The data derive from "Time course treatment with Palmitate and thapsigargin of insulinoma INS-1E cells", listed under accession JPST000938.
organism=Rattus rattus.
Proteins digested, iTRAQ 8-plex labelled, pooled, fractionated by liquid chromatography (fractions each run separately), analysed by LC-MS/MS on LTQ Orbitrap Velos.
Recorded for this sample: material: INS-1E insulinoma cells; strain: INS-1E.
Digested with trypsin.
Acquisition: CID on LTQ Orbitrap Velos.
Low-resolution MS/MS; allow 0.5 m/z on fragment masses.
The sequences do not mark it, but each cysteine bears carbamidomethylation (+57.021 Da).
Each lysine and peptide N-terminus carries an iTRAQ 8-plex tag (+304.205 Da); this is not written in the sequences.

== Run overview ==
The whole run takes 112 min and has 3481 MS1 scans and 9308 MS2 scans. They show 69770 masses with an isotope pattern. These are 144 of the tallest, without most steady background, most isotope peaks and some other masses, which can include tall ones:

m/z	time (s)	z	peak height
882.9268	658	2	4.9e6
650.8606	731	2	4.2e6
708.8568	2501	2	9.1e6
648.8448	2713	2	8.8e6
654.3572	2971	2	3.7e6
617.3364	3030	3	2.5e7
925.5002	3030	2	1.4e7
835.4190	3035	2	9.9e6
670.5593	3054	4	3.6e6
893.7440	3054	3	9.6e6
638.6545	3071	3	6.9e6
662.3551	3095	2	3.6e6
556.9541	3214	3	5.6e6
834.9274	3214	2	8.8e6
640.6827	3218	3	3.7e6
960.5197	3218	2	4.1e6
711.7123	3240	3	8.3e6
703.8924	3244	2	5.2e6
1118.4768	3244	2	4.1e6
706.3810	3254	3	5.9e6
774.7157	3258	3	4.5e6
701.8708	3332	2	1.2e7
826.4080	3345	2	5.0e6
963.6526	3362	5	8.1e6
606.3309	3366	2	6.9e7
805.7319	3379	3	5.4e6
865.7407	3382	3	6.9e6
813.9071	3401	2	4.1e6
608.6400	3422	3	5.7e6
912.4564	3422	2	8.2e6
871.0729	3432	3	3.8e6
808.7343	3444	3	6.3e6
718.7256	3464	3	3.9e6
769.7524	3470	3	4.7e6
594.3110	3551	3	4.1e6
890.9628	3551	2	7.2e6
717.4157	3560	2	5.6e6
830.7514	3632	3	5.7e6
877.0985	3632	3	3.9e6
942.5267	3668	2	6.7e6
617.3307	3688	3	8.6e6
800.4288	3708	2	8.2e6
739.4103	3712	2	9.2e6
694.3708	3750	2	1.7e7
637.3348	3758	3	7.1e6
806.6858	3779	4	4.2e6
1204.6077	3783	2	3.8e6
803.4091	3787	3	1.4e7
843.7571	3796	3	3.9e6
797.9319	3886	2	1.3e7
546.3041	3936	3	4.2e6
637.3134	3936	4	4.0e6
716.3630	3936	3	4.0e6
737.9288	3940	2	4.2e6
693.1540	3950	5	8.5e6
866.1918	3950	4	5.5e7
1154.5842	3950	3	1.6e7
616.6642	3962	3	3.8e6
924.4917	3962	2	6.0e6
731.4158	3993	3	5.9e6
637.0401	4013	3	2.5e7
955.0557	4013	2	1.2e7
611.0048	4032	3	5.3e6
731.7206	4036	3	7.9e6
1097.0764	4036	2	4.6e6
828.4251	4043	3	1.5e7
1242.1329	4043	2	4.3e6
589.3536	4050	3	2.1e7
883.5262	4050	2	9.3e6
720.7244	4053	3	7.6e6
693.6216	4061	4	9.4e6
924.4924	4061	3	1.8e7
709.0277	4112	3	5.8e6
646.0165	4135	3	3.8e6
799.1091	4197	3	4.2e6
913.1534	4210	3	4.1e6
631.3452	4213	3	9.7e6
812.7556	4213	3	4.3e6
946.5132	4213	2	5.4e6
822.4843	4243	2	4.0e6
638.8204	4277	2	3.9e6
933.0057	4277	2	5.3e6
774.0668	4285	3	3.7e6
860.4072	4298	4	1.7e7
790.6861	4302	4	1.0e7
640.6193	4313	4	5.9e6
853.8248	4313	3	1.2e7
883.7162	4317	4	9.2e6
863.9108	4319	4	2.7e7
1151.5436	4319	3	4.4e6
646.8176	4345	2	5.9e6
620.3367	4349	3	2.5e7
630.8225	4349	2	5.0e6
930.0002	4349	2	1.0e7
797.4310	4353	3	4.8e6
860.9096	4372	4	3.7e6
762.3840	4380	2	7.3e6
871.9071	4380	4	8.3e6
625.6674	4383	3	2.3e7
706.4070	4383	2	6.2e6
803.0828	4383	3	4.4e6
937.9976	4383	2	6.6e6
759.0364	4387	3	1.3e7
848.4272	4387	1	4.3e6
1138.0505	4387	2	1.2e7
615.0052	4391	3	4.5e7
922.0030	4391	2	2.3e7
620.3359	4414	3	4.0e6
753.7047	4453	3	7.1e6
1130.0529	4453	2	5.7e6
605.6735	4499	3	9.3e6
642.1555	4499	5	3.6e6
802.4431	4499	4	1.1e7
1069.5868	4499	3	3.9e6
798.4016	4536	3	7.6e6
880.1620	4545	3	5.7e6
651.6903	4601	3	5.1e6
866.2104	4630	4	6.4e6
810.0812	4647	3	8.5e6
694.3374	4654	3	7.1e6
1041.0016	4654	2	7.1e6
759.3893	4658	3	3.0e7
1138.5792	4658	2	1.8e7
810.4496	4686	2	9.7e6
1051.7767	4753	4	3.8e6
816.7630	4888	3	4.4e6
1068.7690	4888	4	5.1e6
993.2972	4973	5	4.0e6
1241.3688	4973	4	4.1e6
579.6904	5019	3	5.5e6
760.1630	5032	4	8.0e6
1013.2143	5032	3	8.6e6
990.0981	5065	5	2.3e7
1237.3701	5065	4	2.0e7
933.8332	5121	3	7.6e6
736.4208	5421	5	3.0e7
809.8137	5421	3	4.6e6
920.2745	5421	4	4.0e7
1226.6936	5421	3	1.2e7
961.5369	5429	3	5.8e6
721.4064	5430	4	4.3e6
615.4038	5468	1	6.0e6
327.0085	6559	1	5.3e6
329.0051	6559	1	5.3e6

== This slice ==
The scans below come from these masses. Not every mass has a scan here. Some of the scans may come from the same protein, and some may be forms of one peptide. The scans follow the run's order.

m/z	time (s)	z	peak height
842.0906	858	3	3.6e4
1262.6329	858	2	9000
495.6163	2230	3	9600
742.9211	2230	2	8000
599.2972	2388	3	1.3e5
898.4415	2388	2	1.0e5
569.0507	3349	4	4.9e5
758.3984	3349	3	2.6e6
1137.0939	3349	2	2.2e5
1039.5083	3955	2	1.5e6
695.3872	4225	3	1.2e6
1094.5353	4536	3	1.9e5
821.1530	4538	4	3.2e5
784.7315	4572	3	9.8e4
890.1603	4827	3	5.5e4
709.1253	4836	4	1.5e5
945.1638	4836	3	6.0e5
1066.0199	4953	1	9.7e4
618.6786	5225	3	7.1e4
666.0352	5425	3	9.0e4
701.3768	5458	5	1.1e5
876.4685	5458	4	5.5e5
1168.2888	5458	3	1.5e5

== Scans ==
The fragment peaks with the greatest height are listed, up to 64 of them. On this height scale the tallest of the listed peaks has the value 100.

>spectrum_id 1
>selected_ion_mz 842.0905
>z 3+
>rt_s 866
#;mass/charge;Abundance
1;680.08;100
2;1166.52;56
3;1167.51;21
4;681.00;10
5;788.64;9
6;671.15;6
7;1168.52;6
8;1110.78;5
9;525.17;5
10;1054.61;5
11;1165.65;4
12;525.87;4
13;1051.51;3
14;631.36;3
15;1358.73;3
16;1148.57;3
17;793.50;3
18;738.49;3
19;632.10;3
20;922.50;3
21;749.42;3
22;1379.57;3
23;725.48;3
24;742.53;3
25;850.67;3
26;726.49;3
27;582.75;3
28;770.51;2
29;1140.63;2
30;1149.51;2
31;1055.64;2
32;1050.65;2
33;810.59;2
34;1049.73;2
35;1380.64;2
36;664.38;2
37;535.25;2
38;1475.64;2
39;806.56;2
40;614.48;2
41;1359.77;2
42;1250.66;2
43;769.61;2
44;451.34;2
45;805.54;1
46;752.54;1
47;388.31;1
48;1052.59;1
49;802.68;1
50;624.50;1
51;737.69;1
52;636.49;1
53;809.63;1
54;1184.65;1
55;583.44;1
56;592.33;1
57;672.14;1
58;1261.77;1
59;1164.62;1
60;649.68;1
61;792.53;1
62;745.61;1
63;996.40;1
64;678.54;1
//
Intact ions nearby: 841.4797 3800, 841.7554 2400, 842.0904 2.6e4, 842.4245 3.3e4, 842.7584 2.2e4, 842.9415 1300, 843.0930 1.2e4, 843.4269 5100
Marked peaks: y8++ = 582.75; y9++ = 631.36; y10++ = 680.08; b10++ = 738.49; y4 = 749.42; b4 = 793.50; y5 = 850.67; b5 = 922.50; y7 = 1049.73; b6 = 1051.51; b6 13C = 1052.59; b7-H2O = 1148.57; b7-H2O 13C = 1149.51; b7 = 1166.52; b7 13C = 1167.51; y10 = 1358.73; y10 13C = 1359.77
Best match: TEEEEEDPPDAQTAAKR
Conf.: secure, 99%

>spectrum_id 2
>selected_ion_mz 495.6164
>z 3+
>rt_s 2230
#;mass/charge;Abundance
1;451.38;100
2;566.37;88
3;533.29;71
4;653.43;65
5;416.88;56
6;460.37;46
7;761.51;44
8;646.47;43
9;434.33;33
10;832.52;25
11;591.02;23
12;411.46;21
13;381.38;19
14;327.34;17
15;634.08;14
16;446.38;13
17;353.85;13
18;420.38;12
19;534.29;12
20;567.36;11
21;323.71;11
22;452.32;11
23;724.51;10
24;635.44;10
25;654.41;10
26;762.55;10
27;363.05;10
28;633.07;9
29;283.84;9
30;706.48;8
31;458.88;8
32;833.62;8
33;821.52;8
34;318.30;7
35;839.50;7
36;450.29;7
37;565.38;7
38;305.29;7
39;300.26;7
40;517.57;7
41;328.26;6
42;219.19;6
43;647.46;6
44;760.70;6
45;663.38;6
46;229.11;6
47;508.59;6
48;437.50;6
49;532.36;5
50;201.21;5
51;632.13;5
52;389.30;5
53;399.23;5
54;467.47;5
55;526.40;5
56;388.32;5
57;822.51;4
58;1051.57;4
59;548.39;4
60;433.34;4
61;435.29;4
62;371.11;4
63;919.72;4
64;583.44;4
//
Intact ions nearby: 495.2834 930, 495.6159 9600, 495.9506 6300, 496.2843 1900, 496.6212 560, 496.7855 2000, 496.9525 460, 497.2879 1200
Marked peaks: y2++ = 283.84; b3++ = 323.71; y3++ = 327.34; y4-H2O++ = 353.85; y4++ = 363.05; b4++ = 381.38; y5-H2O++ = 411.46; b5++ = 416.88; y5++ = 420.38; y1-H2O = 433.34; b1 = 434.33; b1 13C = 435.29; y1 = 451.38; y1 13C = 452.32; b6++ = 460.37; y7++ = 526.40; b2 = 533.29; b2 13C = 534.29; y2-H2O = 548.39; y2 = 566.37; y2 13C = 567.36; y3-H2O = 635.44; b3 = 646.47; b3 13C = 647.46; y3 = 653.43; y3 13C = 654.41; y4-H2O = 706.48; y4 = 724.51; b4 = 761.51; b4 13C = 762.55; y5-H2O = 821.52; b5 = 832.52; b5 13C = 833.62; y5 = 839.50; y7 = 1051.57
Best match: EVLDASDK
Conf.: secure, 99%

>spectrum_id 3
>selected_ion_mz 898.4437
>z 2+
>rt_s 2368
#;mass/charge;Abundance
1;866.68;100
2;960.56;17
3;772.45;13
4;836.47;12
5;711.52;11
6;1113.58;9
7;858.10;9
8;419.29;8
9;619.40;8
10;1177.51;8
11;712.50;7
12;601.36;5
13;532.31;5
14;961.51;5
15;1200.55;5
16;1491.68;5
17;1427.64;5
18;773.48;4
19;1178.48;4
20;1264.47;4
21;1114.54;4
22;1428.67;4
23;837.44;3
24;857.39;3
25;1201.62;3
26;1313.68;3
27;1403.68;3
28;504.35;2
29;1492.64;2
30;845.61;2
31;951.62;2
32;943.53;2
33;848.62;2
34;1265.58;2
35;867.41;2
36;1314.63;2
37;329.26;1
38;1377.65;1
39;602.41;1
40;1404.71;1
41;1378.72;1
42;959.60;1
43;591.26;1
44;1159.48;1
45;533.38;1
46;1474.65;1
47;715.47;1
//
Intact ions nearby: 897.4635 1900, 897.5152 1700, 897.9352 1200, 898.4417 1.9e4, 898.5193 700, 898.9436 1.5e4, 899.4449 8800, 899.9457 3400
Marked peaks: b1 = 419.29; a2 = 504.35; b2 = 532.31; b2 13C = 533.38; b3-H2O = 601.36; b3 = 619.40; y8 = 836.47; y8 13C = 837.44; b5 = 845.61; b6-NH3 = 943.53; b6 = 960.56; b6 13C = 961.51; y11-H2O = 1159.48; y11 = 1177.51; y11 13C = 1178.48; y12 = 1264.47; y12 13C = 1265.58; b11 = 1403.68; b11 13C = 1404.71
Best match: NLSPEDGGSIEAM[Oxidation]R
Conf.: secure, 99%

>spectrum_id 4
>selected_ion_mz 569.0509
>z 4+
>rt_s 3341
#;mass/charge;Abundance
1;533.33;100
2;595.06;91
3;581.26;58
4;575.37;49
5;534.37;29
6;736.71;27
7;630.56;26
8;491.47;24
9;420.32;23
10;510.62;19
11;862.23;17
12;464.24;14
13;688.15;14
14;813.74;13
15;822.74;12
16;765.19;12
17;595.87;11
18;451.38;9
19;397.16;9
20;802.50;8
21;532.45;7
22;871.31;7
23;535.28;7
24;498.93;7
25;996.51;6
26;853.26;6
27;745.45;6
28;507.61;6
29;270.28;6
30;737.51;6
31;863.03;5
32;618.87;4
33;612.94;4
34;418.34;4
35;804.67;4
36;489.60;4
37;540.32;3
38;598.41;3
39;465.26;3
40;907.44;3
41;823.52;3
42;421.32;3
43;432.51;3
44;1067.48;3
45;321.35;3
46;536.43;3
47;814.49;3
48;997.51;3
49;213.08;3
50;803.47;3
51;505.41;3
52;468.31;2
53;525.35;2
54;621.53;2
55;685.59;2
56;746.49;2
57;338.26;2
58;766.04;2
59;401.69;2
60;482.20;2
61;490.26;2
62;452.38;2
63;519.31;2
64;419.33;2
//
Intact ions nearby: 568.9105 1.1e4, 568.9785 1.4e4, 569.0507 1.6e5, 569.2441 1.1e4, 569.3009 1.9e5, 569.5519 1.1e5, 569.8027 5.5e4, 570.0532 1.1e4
Marked peaks: y2-H2O = 270.28; y9+++ = 397.16; b1 = 420.32; b1 13C = 421.32; y3 = 451.38; y3 13C = 452.38; y12+++ = 491.47; a2 = 505.41; y13+++ = 510.62; b2 = 533.33; b2 13C = 534.37; y15-H2O+++ or y15-NH3+++ = 575.37; y15+++ = 581.26; y9++ = 595.06; y10++ or b3 = 630.56; y11++ = 688.15; y12++ = 736.71; b4 = 745.45; b4 13C = 746.49; y13++ = 765.19; b5 = 802.50; b5 13C = 803.47; y14++ = 822.74; y15-H2O++ = 862.23; b7-H2O = 996.51; b7-H2O 13C = 997.51
Best match: DLPDGPDAPIDRQQYLR
Conf.: secure, 99%

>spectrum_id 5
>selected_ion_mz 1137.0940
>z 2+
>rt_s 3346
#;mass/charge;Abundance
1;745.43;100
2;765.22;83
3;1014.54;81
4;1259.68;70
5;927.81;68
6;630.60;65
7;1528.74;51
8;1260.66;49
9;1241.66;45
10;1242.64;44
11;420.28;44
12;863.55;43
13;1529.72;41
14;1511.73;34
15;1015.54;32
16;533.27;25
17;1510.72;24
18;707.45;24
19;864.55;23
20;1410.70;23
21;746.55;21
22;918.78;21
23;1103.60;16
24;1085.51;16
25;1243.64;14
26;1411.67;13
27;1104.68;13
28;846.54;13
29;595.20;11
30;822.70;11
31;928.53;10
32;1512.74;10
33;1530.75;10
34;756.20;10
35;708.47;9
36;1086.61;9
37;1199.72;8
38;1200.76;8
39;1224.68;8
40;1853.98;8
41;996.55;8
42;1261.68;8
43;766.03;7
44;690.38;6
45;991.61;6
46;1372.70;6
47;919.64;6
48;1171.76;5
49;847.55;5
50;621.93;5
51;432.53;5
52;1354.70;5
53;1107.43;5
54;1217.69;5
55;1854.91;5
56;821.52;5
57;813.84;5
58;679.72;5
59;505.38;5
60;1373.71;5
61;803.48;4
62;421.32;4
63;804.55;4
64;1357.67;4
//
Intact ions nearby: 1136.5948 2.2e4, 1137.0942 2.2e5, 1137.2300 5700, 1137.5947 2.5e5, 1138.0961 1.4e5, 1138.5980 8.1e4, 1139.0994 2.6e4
Same neutral mass as scan 4, at another charge and at about the same time. The peaks in common include scan 4's b1, b2, b4, y9++, y13++ and y14++.
Marked peaks: b1 = 420.28; b1 13C = 421.32; a2 = 505.38; b2 = 533.27; y9++ = 595.20; y10++ or b3 = 630.60; y5-NH3 = 690.38; y5 = 707.45; y5 13C = 708.47; b4 = 745.43; b4 13C = 746.55; y13-H2O++ = 756.20; y13++ = 765.22; y14++ = 822.70; y6-NH3 = 846.54; y6-NH3 13C = 847.55; y6 = 863.55; y6 13C = 864.55; y16-H2O++ = 918.78; y16++ = 927.81; b7-H2O = 996.55; b7 = 1014.54; b7 13C = 1015.54; b8 = 1085.51; b8 13C = 1086.61; y9-NH3 = 1171.76; y10 = 1259.68; y10 13C = 1260.66; y11-NH3 = 1357.67; b11 = 1410.70; b11 13C = 1411.67; y13-H2O = 1510.72; y13 = 1528.74; y13 13C = 1529.72; y16 = 1853.98; y16 13C = 1854.91
Best match: DLPDGPDAPIDRQQYLR
Conf.: secure, 99%

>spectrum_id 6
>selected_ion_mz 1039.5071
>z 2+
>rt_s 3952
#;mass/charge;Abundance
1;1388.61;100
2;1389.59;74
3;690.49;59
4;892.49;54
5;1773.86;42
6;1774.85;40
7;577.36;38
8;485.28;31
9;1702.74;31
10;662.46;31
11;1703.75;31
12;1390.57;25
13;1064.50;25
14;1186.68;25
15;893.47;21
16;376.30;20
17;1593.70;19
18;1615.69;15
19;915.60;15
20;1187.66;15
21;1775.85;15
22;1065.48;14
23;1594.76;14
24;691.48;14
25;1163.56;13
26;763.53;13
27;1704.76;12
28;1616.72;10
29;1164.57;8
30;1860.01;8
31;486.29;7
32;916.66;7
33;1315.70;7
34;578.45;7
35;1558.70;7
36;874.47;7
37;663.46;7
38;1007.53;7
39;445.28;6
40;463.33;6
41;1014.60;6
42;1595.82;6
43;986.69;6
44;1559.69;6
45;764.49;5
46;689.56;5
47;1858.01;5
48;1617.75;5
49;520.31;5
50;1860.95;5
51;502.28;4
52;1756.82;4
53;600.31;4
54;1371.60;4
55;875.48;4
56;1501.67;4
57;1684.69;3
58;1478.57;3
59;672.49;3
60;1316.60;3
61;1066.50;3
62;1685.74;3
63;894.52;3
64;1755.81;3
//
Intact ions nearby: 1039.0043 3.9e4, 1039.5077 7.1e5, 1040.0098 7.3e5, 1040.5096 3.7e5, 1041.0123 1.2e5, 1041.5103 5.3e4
Marked peaks: b1 = 376.30; b2-H2O = 445.28; b2 = 463.33; y3 = 485.28; y3 13C = 486.29; b3-H2O = 502.28; b3 = 520.31; b4 = 577.36; b4 13C = 578.45; y4 = 600.31; a5 = 662.46; b5-H2O = 672.49; b5 = 690.49; b5 13C = 691.48; y5 = 763.53; y5 13C = 764.49; y6-H2O = 874.47; y6 = 892.49; y6 13C = 893.47; b7 = 915.60; b7 13C = 916.66; a8 = 986.69; y7 = 1007.53; b8 = 1014.60; y8 = 1064.50; y8 13C = 1065.48; y9 = 1163.56; y9 13C = 1164.57; b10 = 1186.68; b10 13C = 1187.66; b11 = 1315.70; b11 13C = 1316.60; y11-NH3 = 1371.60; y11 = 1388.61; y11 13C = 1389.59; y12 = 1501.67; y13 = 1558.70; y13 13C = 1559.69; b13 = 1593.70; b13 13C = 1594.76; y14 = 1615.69; y14 13C = 1616.72; y15 = 1702.74; y15 13C = 1703.75
Best match: ASGGLPQVGDEYDFYR
Conf.: secure, 99%

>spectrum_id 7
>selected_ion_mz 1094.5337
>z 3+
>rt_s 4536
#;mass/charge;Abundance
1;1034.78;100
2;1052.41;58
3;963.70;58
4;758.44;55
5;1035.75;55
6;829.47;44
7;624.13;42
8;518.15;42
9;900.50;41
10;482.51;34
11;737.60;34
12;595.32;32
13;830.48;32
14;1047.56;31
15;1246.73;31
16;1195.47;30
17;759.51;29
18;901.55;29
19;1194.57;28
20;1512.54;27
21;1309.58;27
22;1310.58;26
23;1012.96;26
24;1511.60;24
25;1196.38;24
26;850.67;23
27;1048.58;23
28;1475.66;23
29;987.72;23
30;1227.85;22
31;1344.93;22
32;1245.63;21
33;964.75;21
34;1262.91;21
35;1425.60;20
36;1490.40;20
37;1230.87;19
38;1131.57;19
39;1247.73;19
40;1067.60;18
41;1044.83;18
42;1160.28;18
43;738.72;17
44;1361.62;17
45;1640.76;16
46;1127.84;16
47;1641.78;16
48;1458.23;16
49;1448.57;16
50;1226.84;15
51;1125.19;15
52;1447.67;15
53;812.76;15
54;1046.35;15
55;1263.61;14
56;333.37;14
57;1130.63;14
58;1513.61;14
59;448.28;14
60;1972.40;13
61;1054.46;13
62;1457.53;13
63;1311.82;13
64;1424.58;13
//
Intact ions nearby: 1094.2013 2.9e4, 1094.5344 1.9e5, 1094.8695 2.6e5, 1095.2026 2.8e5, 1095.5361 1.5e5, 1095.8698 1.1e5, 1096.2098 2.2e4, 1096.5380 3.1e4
Marked peaks: y3 = 333.37; y4 = 448.28; b3++ = 482.51; b4++ = 518.15; y5 = 595.32; b6++ = 624.13; b1 = 737.60; b1 13C = 738.72; y6 = 758.44; y6 13C = 759.51; y7 = 829.47; b2 = 850.67; y8 = 900.50; y8 13C = 901.55; b3 = 963.70; b3 13C = 964.75; b4 = 1034.78; b4 13C = 1035.75; b13++ = 1044.83; y9 = 1047.56; y9 13C = 1048.58; y20++ = 1160.28; y10 = 1194.57; b6 = 1246.73; b6 13C = 1247.73; b17++ = 1262.91; y11 = 1309.58; y11 13C = 1310.58; y12 = 1424.58; b20++ = 1475.66; y13 = 1511.60; y13 13C = 1512.54; y14 = 1640.76; y14 13C = 1641.78
Best match: KLLAPDM[Oxidation]FTESDDM[Oxidation]FAAYFDSAR
Conf.: secure, 99%

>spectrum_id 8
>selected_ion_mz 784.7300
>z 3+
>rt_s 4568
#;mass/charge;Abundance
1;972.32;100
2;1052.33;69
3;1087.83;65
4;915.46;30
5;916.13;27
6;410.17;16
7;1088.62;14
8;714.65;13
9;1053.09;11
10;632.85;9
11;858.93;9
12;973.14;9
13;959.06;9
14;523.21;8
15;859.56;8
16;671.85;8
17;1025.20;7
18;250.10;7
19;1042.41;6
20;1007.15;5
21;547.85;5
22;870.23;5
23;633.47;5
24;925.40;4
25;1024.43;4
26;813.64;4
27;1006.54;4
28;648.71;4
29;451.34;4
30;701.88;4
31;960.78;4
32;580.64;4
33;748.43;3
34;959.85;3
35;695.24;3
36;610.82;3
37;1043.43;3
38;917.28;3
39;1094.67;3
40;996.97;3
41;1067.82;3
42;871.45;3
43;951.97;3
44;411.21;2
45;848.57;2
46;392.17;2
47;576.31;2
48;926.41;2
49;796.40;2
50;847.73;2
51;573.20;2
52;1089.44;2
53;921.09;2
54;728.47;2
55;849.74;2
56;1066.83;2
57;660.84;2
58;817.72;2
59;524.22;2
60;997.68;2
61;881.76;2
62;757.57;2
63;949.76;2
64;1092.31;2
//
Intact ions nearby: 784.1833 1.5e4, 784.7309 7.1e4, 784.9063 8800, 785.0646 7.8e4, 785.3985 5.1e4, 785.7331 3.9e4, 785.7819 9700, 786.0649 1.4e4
Marked peaks: y2 = 250.10; y3-H2O = 392.17; y3 = 410.17; y3 13C = 411.21; y4 = 523.21; y4 13C = 524.22; b4++ = 547.85; b6++ = 632.85; b7++ = 714.65; y6 = 796.40; b2-H2O = 848.57; b9++ = 858.93; b10++ = 915.46; y7 = 925.40; y7 13C = 926.41; b11++ = 972.32; b12++ = 1052.33; b13++ = 1087.83; b4 = 1094.67
Best match: EKLDGLYECILCAC
Conf.: secure, 99%

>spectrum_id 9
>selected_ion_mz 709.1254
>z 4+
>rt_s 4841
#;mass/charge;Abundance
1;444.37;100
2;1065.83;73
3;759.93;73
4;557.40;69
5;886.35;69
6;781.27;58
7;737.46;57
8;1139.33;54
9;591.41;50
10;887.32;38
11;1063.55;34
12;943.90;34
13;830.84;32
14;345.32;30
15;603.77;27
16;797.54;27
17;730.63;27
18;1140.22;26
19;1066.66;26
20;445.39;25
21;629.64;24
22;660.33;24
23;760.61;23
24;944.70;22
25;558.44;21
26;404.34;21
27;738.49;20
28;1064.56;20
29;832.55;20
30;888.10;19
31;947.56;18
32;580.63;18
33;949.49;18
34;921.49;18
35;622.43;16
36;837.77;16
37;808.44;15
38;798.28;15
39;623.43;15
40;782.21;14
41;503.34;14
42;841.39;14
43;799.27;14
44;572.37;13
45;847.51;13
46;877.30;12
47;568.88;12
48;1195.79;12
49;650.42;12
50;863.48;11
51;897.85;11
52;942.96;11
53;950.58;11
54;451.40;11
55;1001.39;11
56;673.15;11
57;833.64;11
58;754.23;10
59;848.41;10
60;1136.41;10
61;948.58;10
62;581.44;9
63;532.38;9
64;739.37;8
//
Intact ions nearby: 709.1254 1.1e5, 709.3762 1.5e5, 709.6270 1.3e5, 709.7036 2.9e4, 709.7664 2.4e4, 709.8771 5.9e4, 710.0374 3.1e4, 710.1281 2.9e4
Marked peaks: y3 = 345.32; b1 = 404.34; y4 = 444.37; y4 13C = 445.39; y5 = 557.40; y5 13C = 558.44; y15+++ = 591.41; b2 = 622.43; y11++ = 673.15; y12++ = 730.63; b3 = 737.46; b3 13C = 738.49; y13++ = 781.27; y7 = 832.55; y7 13C = 833.64; y14++ = 837.77; y15++ = 886.35; a5 = 921.49; b13++ = 943.90; y8 = 947.56; y8 13C = 948.58; b5 = 949.49; b5 13C = 950.58; b6 = 1063.55; b6 13C = 1064.56; b15++ = 1065.83; b16++ = 1139.33; b17++ = 1195.79
Best match: VW[Dioxidation]DPDNPLTDRQIDQFLVVAR
Conf.: probable, 90%

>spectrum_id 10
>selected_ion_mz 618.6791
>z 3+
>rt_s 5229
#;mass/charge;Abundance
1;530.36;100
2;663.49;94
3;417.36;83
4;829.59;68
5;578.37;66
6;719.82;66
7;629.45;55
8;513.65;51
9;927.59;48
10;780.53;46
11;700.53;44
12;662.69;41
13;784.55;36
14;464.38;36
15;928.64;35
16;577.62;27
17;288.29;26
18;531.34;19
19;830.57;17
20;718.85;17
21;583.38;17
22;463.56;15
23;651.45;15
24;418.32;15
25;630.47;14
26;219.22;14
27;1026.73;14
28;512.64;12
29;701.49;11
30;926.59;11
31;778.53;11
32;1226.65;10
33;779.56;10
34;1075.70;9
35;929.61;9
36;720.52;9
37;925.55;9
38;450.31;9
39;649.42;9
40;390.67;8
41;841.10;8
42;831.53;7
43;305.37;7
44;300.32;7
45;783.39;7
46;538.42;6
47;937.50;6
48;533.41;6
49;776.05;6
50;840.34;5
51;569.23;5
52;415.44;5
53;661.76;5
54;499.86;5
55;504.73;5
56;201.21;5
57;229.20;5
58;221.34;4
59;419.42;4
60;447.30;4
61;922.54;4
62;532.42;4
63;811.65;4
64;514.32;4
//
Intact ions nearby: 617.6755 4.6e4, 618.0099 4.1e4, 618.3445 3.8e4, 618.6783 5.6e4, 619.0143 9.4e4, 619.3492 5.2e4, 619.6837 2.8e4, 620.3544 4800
Marked peaks: y2 = 288.29; y4-H2O = 514.32; b8++ = 569.23; b3-H2O = 629.45; b3-H2O 13C = 630.47; b11++ = 718.85; y8 = 926.59
Best match: VENPLAHAGELMLR
Conf.: uncertain, 40%

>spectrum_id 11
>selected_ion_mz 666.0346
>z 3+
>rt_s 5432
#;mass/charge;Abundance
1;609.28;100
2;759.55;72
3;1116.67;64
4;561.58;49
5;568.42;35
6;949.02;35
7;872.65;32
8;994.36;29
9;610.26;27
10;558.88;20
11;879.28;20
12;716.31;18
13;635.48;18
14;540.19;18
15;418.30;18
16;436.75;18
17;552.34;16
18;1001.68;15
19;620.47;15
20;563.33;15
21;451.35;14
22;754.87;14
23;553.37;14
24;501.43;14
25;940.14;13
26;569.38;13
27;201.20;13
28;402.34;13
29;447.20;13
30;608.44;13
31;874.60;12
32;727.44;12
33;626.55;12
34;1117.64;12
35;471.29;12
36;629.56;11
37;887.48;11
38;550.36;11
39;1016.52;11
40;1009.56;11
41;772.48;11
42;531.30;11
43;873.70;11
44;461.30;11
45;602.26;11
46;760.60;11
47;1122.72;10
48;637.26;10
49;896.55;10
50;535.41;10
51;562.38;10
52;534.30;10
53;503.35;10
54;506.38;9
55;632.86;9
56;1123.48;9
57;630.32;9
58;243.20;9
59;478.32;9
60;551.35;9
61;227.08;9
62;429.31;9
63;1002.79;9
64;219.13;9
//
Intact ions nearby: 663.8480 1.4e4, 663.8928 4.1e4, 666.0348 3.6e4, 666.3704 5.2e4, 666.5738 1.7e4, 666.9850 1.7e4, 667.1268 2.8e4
Marked peaks: no assignments
Best match: not identified

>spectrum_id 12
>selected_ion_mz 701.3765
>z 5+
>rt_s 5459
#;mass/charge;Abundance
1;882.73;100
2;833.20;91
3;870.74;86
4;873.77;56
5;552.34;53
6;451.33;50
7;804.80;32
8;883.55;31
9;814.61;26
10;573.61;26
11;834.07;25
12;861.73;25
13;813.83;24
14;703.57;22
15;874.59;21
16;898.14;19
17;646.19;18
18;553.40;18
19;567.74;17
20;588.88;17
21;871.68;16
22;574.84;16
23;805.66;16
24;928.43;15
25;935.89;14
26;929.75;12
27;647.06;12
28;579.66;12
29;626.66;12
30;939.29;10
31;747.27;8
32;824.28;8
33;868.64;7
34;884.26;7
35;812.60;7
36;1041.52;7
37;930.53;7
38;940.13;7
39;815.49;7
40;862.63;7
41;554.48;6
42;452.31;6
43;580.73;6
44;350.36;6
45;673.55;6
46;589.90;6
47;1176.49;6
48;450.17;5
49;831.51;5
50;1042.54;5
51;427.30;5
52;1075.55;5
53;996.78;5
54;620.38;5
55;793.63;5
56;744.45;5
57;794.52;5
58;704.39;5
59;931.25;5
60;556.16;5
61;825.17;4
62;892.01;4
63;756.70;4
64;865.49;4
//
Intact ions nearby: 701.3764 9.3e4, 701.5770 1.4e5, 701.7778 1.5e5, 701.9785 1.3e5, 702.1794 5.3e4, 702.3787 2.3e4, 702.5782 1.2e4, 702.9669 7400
Marked peaks: y3++ = 350.36; y1 = 451.33; y1 13C = 452.31; y2 = 552.34; b9++ = 703.57; b10++ = 747.27; b11++ = 804.80; y4 = 812.60; b12++ = 833.20; y5-H2O = 865.49; y12++ = 870.74; b13++ = 882.73; y5 = 883.55; b14++ = 939.29; b15++ = 996.78
Best match: TFFILHDINSDGVLDEQELEALFTK
Conf.: secure, 99%

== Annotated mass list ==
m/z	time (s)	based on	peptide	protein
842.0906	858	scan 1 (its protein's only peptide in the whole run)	TEEEEEDPPDAQTAAKR	Rgs10 (rests on one peptide)
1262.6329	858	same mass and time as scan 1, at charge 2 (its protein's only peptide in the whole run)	TEEEEEDPPDAQTAAKR	Rgs10 (rests on one peptide)
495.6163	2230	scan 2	EVLDASDK	Prp4k
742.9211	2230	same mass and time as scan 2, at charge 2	EVLDASDK	Prp4k
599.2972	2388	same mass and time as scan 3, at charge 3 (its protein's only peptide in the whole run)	NLSPEDGGSIEAM[Oxidation]R	Wdr36 (rests on one peptide)
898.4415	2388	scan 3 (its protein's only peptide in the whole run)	NLSPEDGGSIEAM[Oxidation]R	Wdr36 (rests on one peptide)
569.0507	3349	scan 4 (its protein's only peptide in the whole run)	DLPDGPDAPIDRQQYLR	Snap29 (rests on one peptide)
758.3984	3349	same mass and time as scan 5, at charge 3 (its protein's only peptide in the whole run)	DLPDGPDAPIDRQQYLR	Snap29 (rests on one peptide)
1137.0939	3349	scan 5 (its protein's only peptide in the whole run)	DLPDGPDAPIDRQQYLR	Snap29 (rests on one peptide)
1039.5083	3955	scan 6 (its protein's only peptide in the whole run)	ASGGLPQVGDEYDFYR	Exosc10 (rests on one peptide)
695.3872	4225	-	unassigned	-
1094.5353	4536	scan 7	KLLAPDM[Oxidation]FTESDDM[Oxidation]FAAYFDSAR	Prp4k
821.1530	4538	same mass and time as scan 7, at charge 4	KLLAPDM[Oxidation]FTESDDM[Oxidation]FAAYFDSAR	Prp4k
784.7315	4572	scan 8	EKLDGLYECILCAC	Sdhb
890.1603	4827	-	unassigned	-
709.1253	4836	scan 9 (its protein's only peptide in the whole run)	VW[Dioxidation]DPDNPLTDRQIDQFLVVAR	Mta2 (rests on one peptide)
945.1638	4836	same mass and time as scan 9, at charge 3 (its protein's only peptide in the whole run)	VW[Dioxidation]DPDNPLTDRQIDQFLVVAR	Mta2 (rests on one peptide)
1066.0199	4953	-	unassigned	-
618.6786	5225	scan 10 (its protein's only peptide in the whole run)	VENPLAHAGELMLR (only a guess)	Ccser1, if the peptide is right (rests on one peptide)
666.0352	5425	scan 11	unassigned	-
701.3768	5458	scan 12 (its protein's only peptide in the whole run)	TFFILHDINSDGVLDEQELEALFTK	Nucb1 (rests on one peptide)
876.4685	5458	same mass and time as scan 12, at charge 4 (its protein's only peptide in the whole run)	TFFILHDINSDGVLDEQELEALFTK	Nucb1 (rests on one peptide)
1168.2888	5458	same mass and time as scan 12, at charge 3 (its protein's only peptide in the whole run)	TFFILHDINSDGVLDEQELEALFTK	Nucb1 (rests on one peptide)

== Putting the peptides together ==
- Scans 2 and 7: 2 peptides of Serine/threonine-protein kinase PRP4 homolog (Prp4k, Q5RKH1, Rattus norvegicus). These scans cover residues 83-90 and 626-648 of its 1007 residues.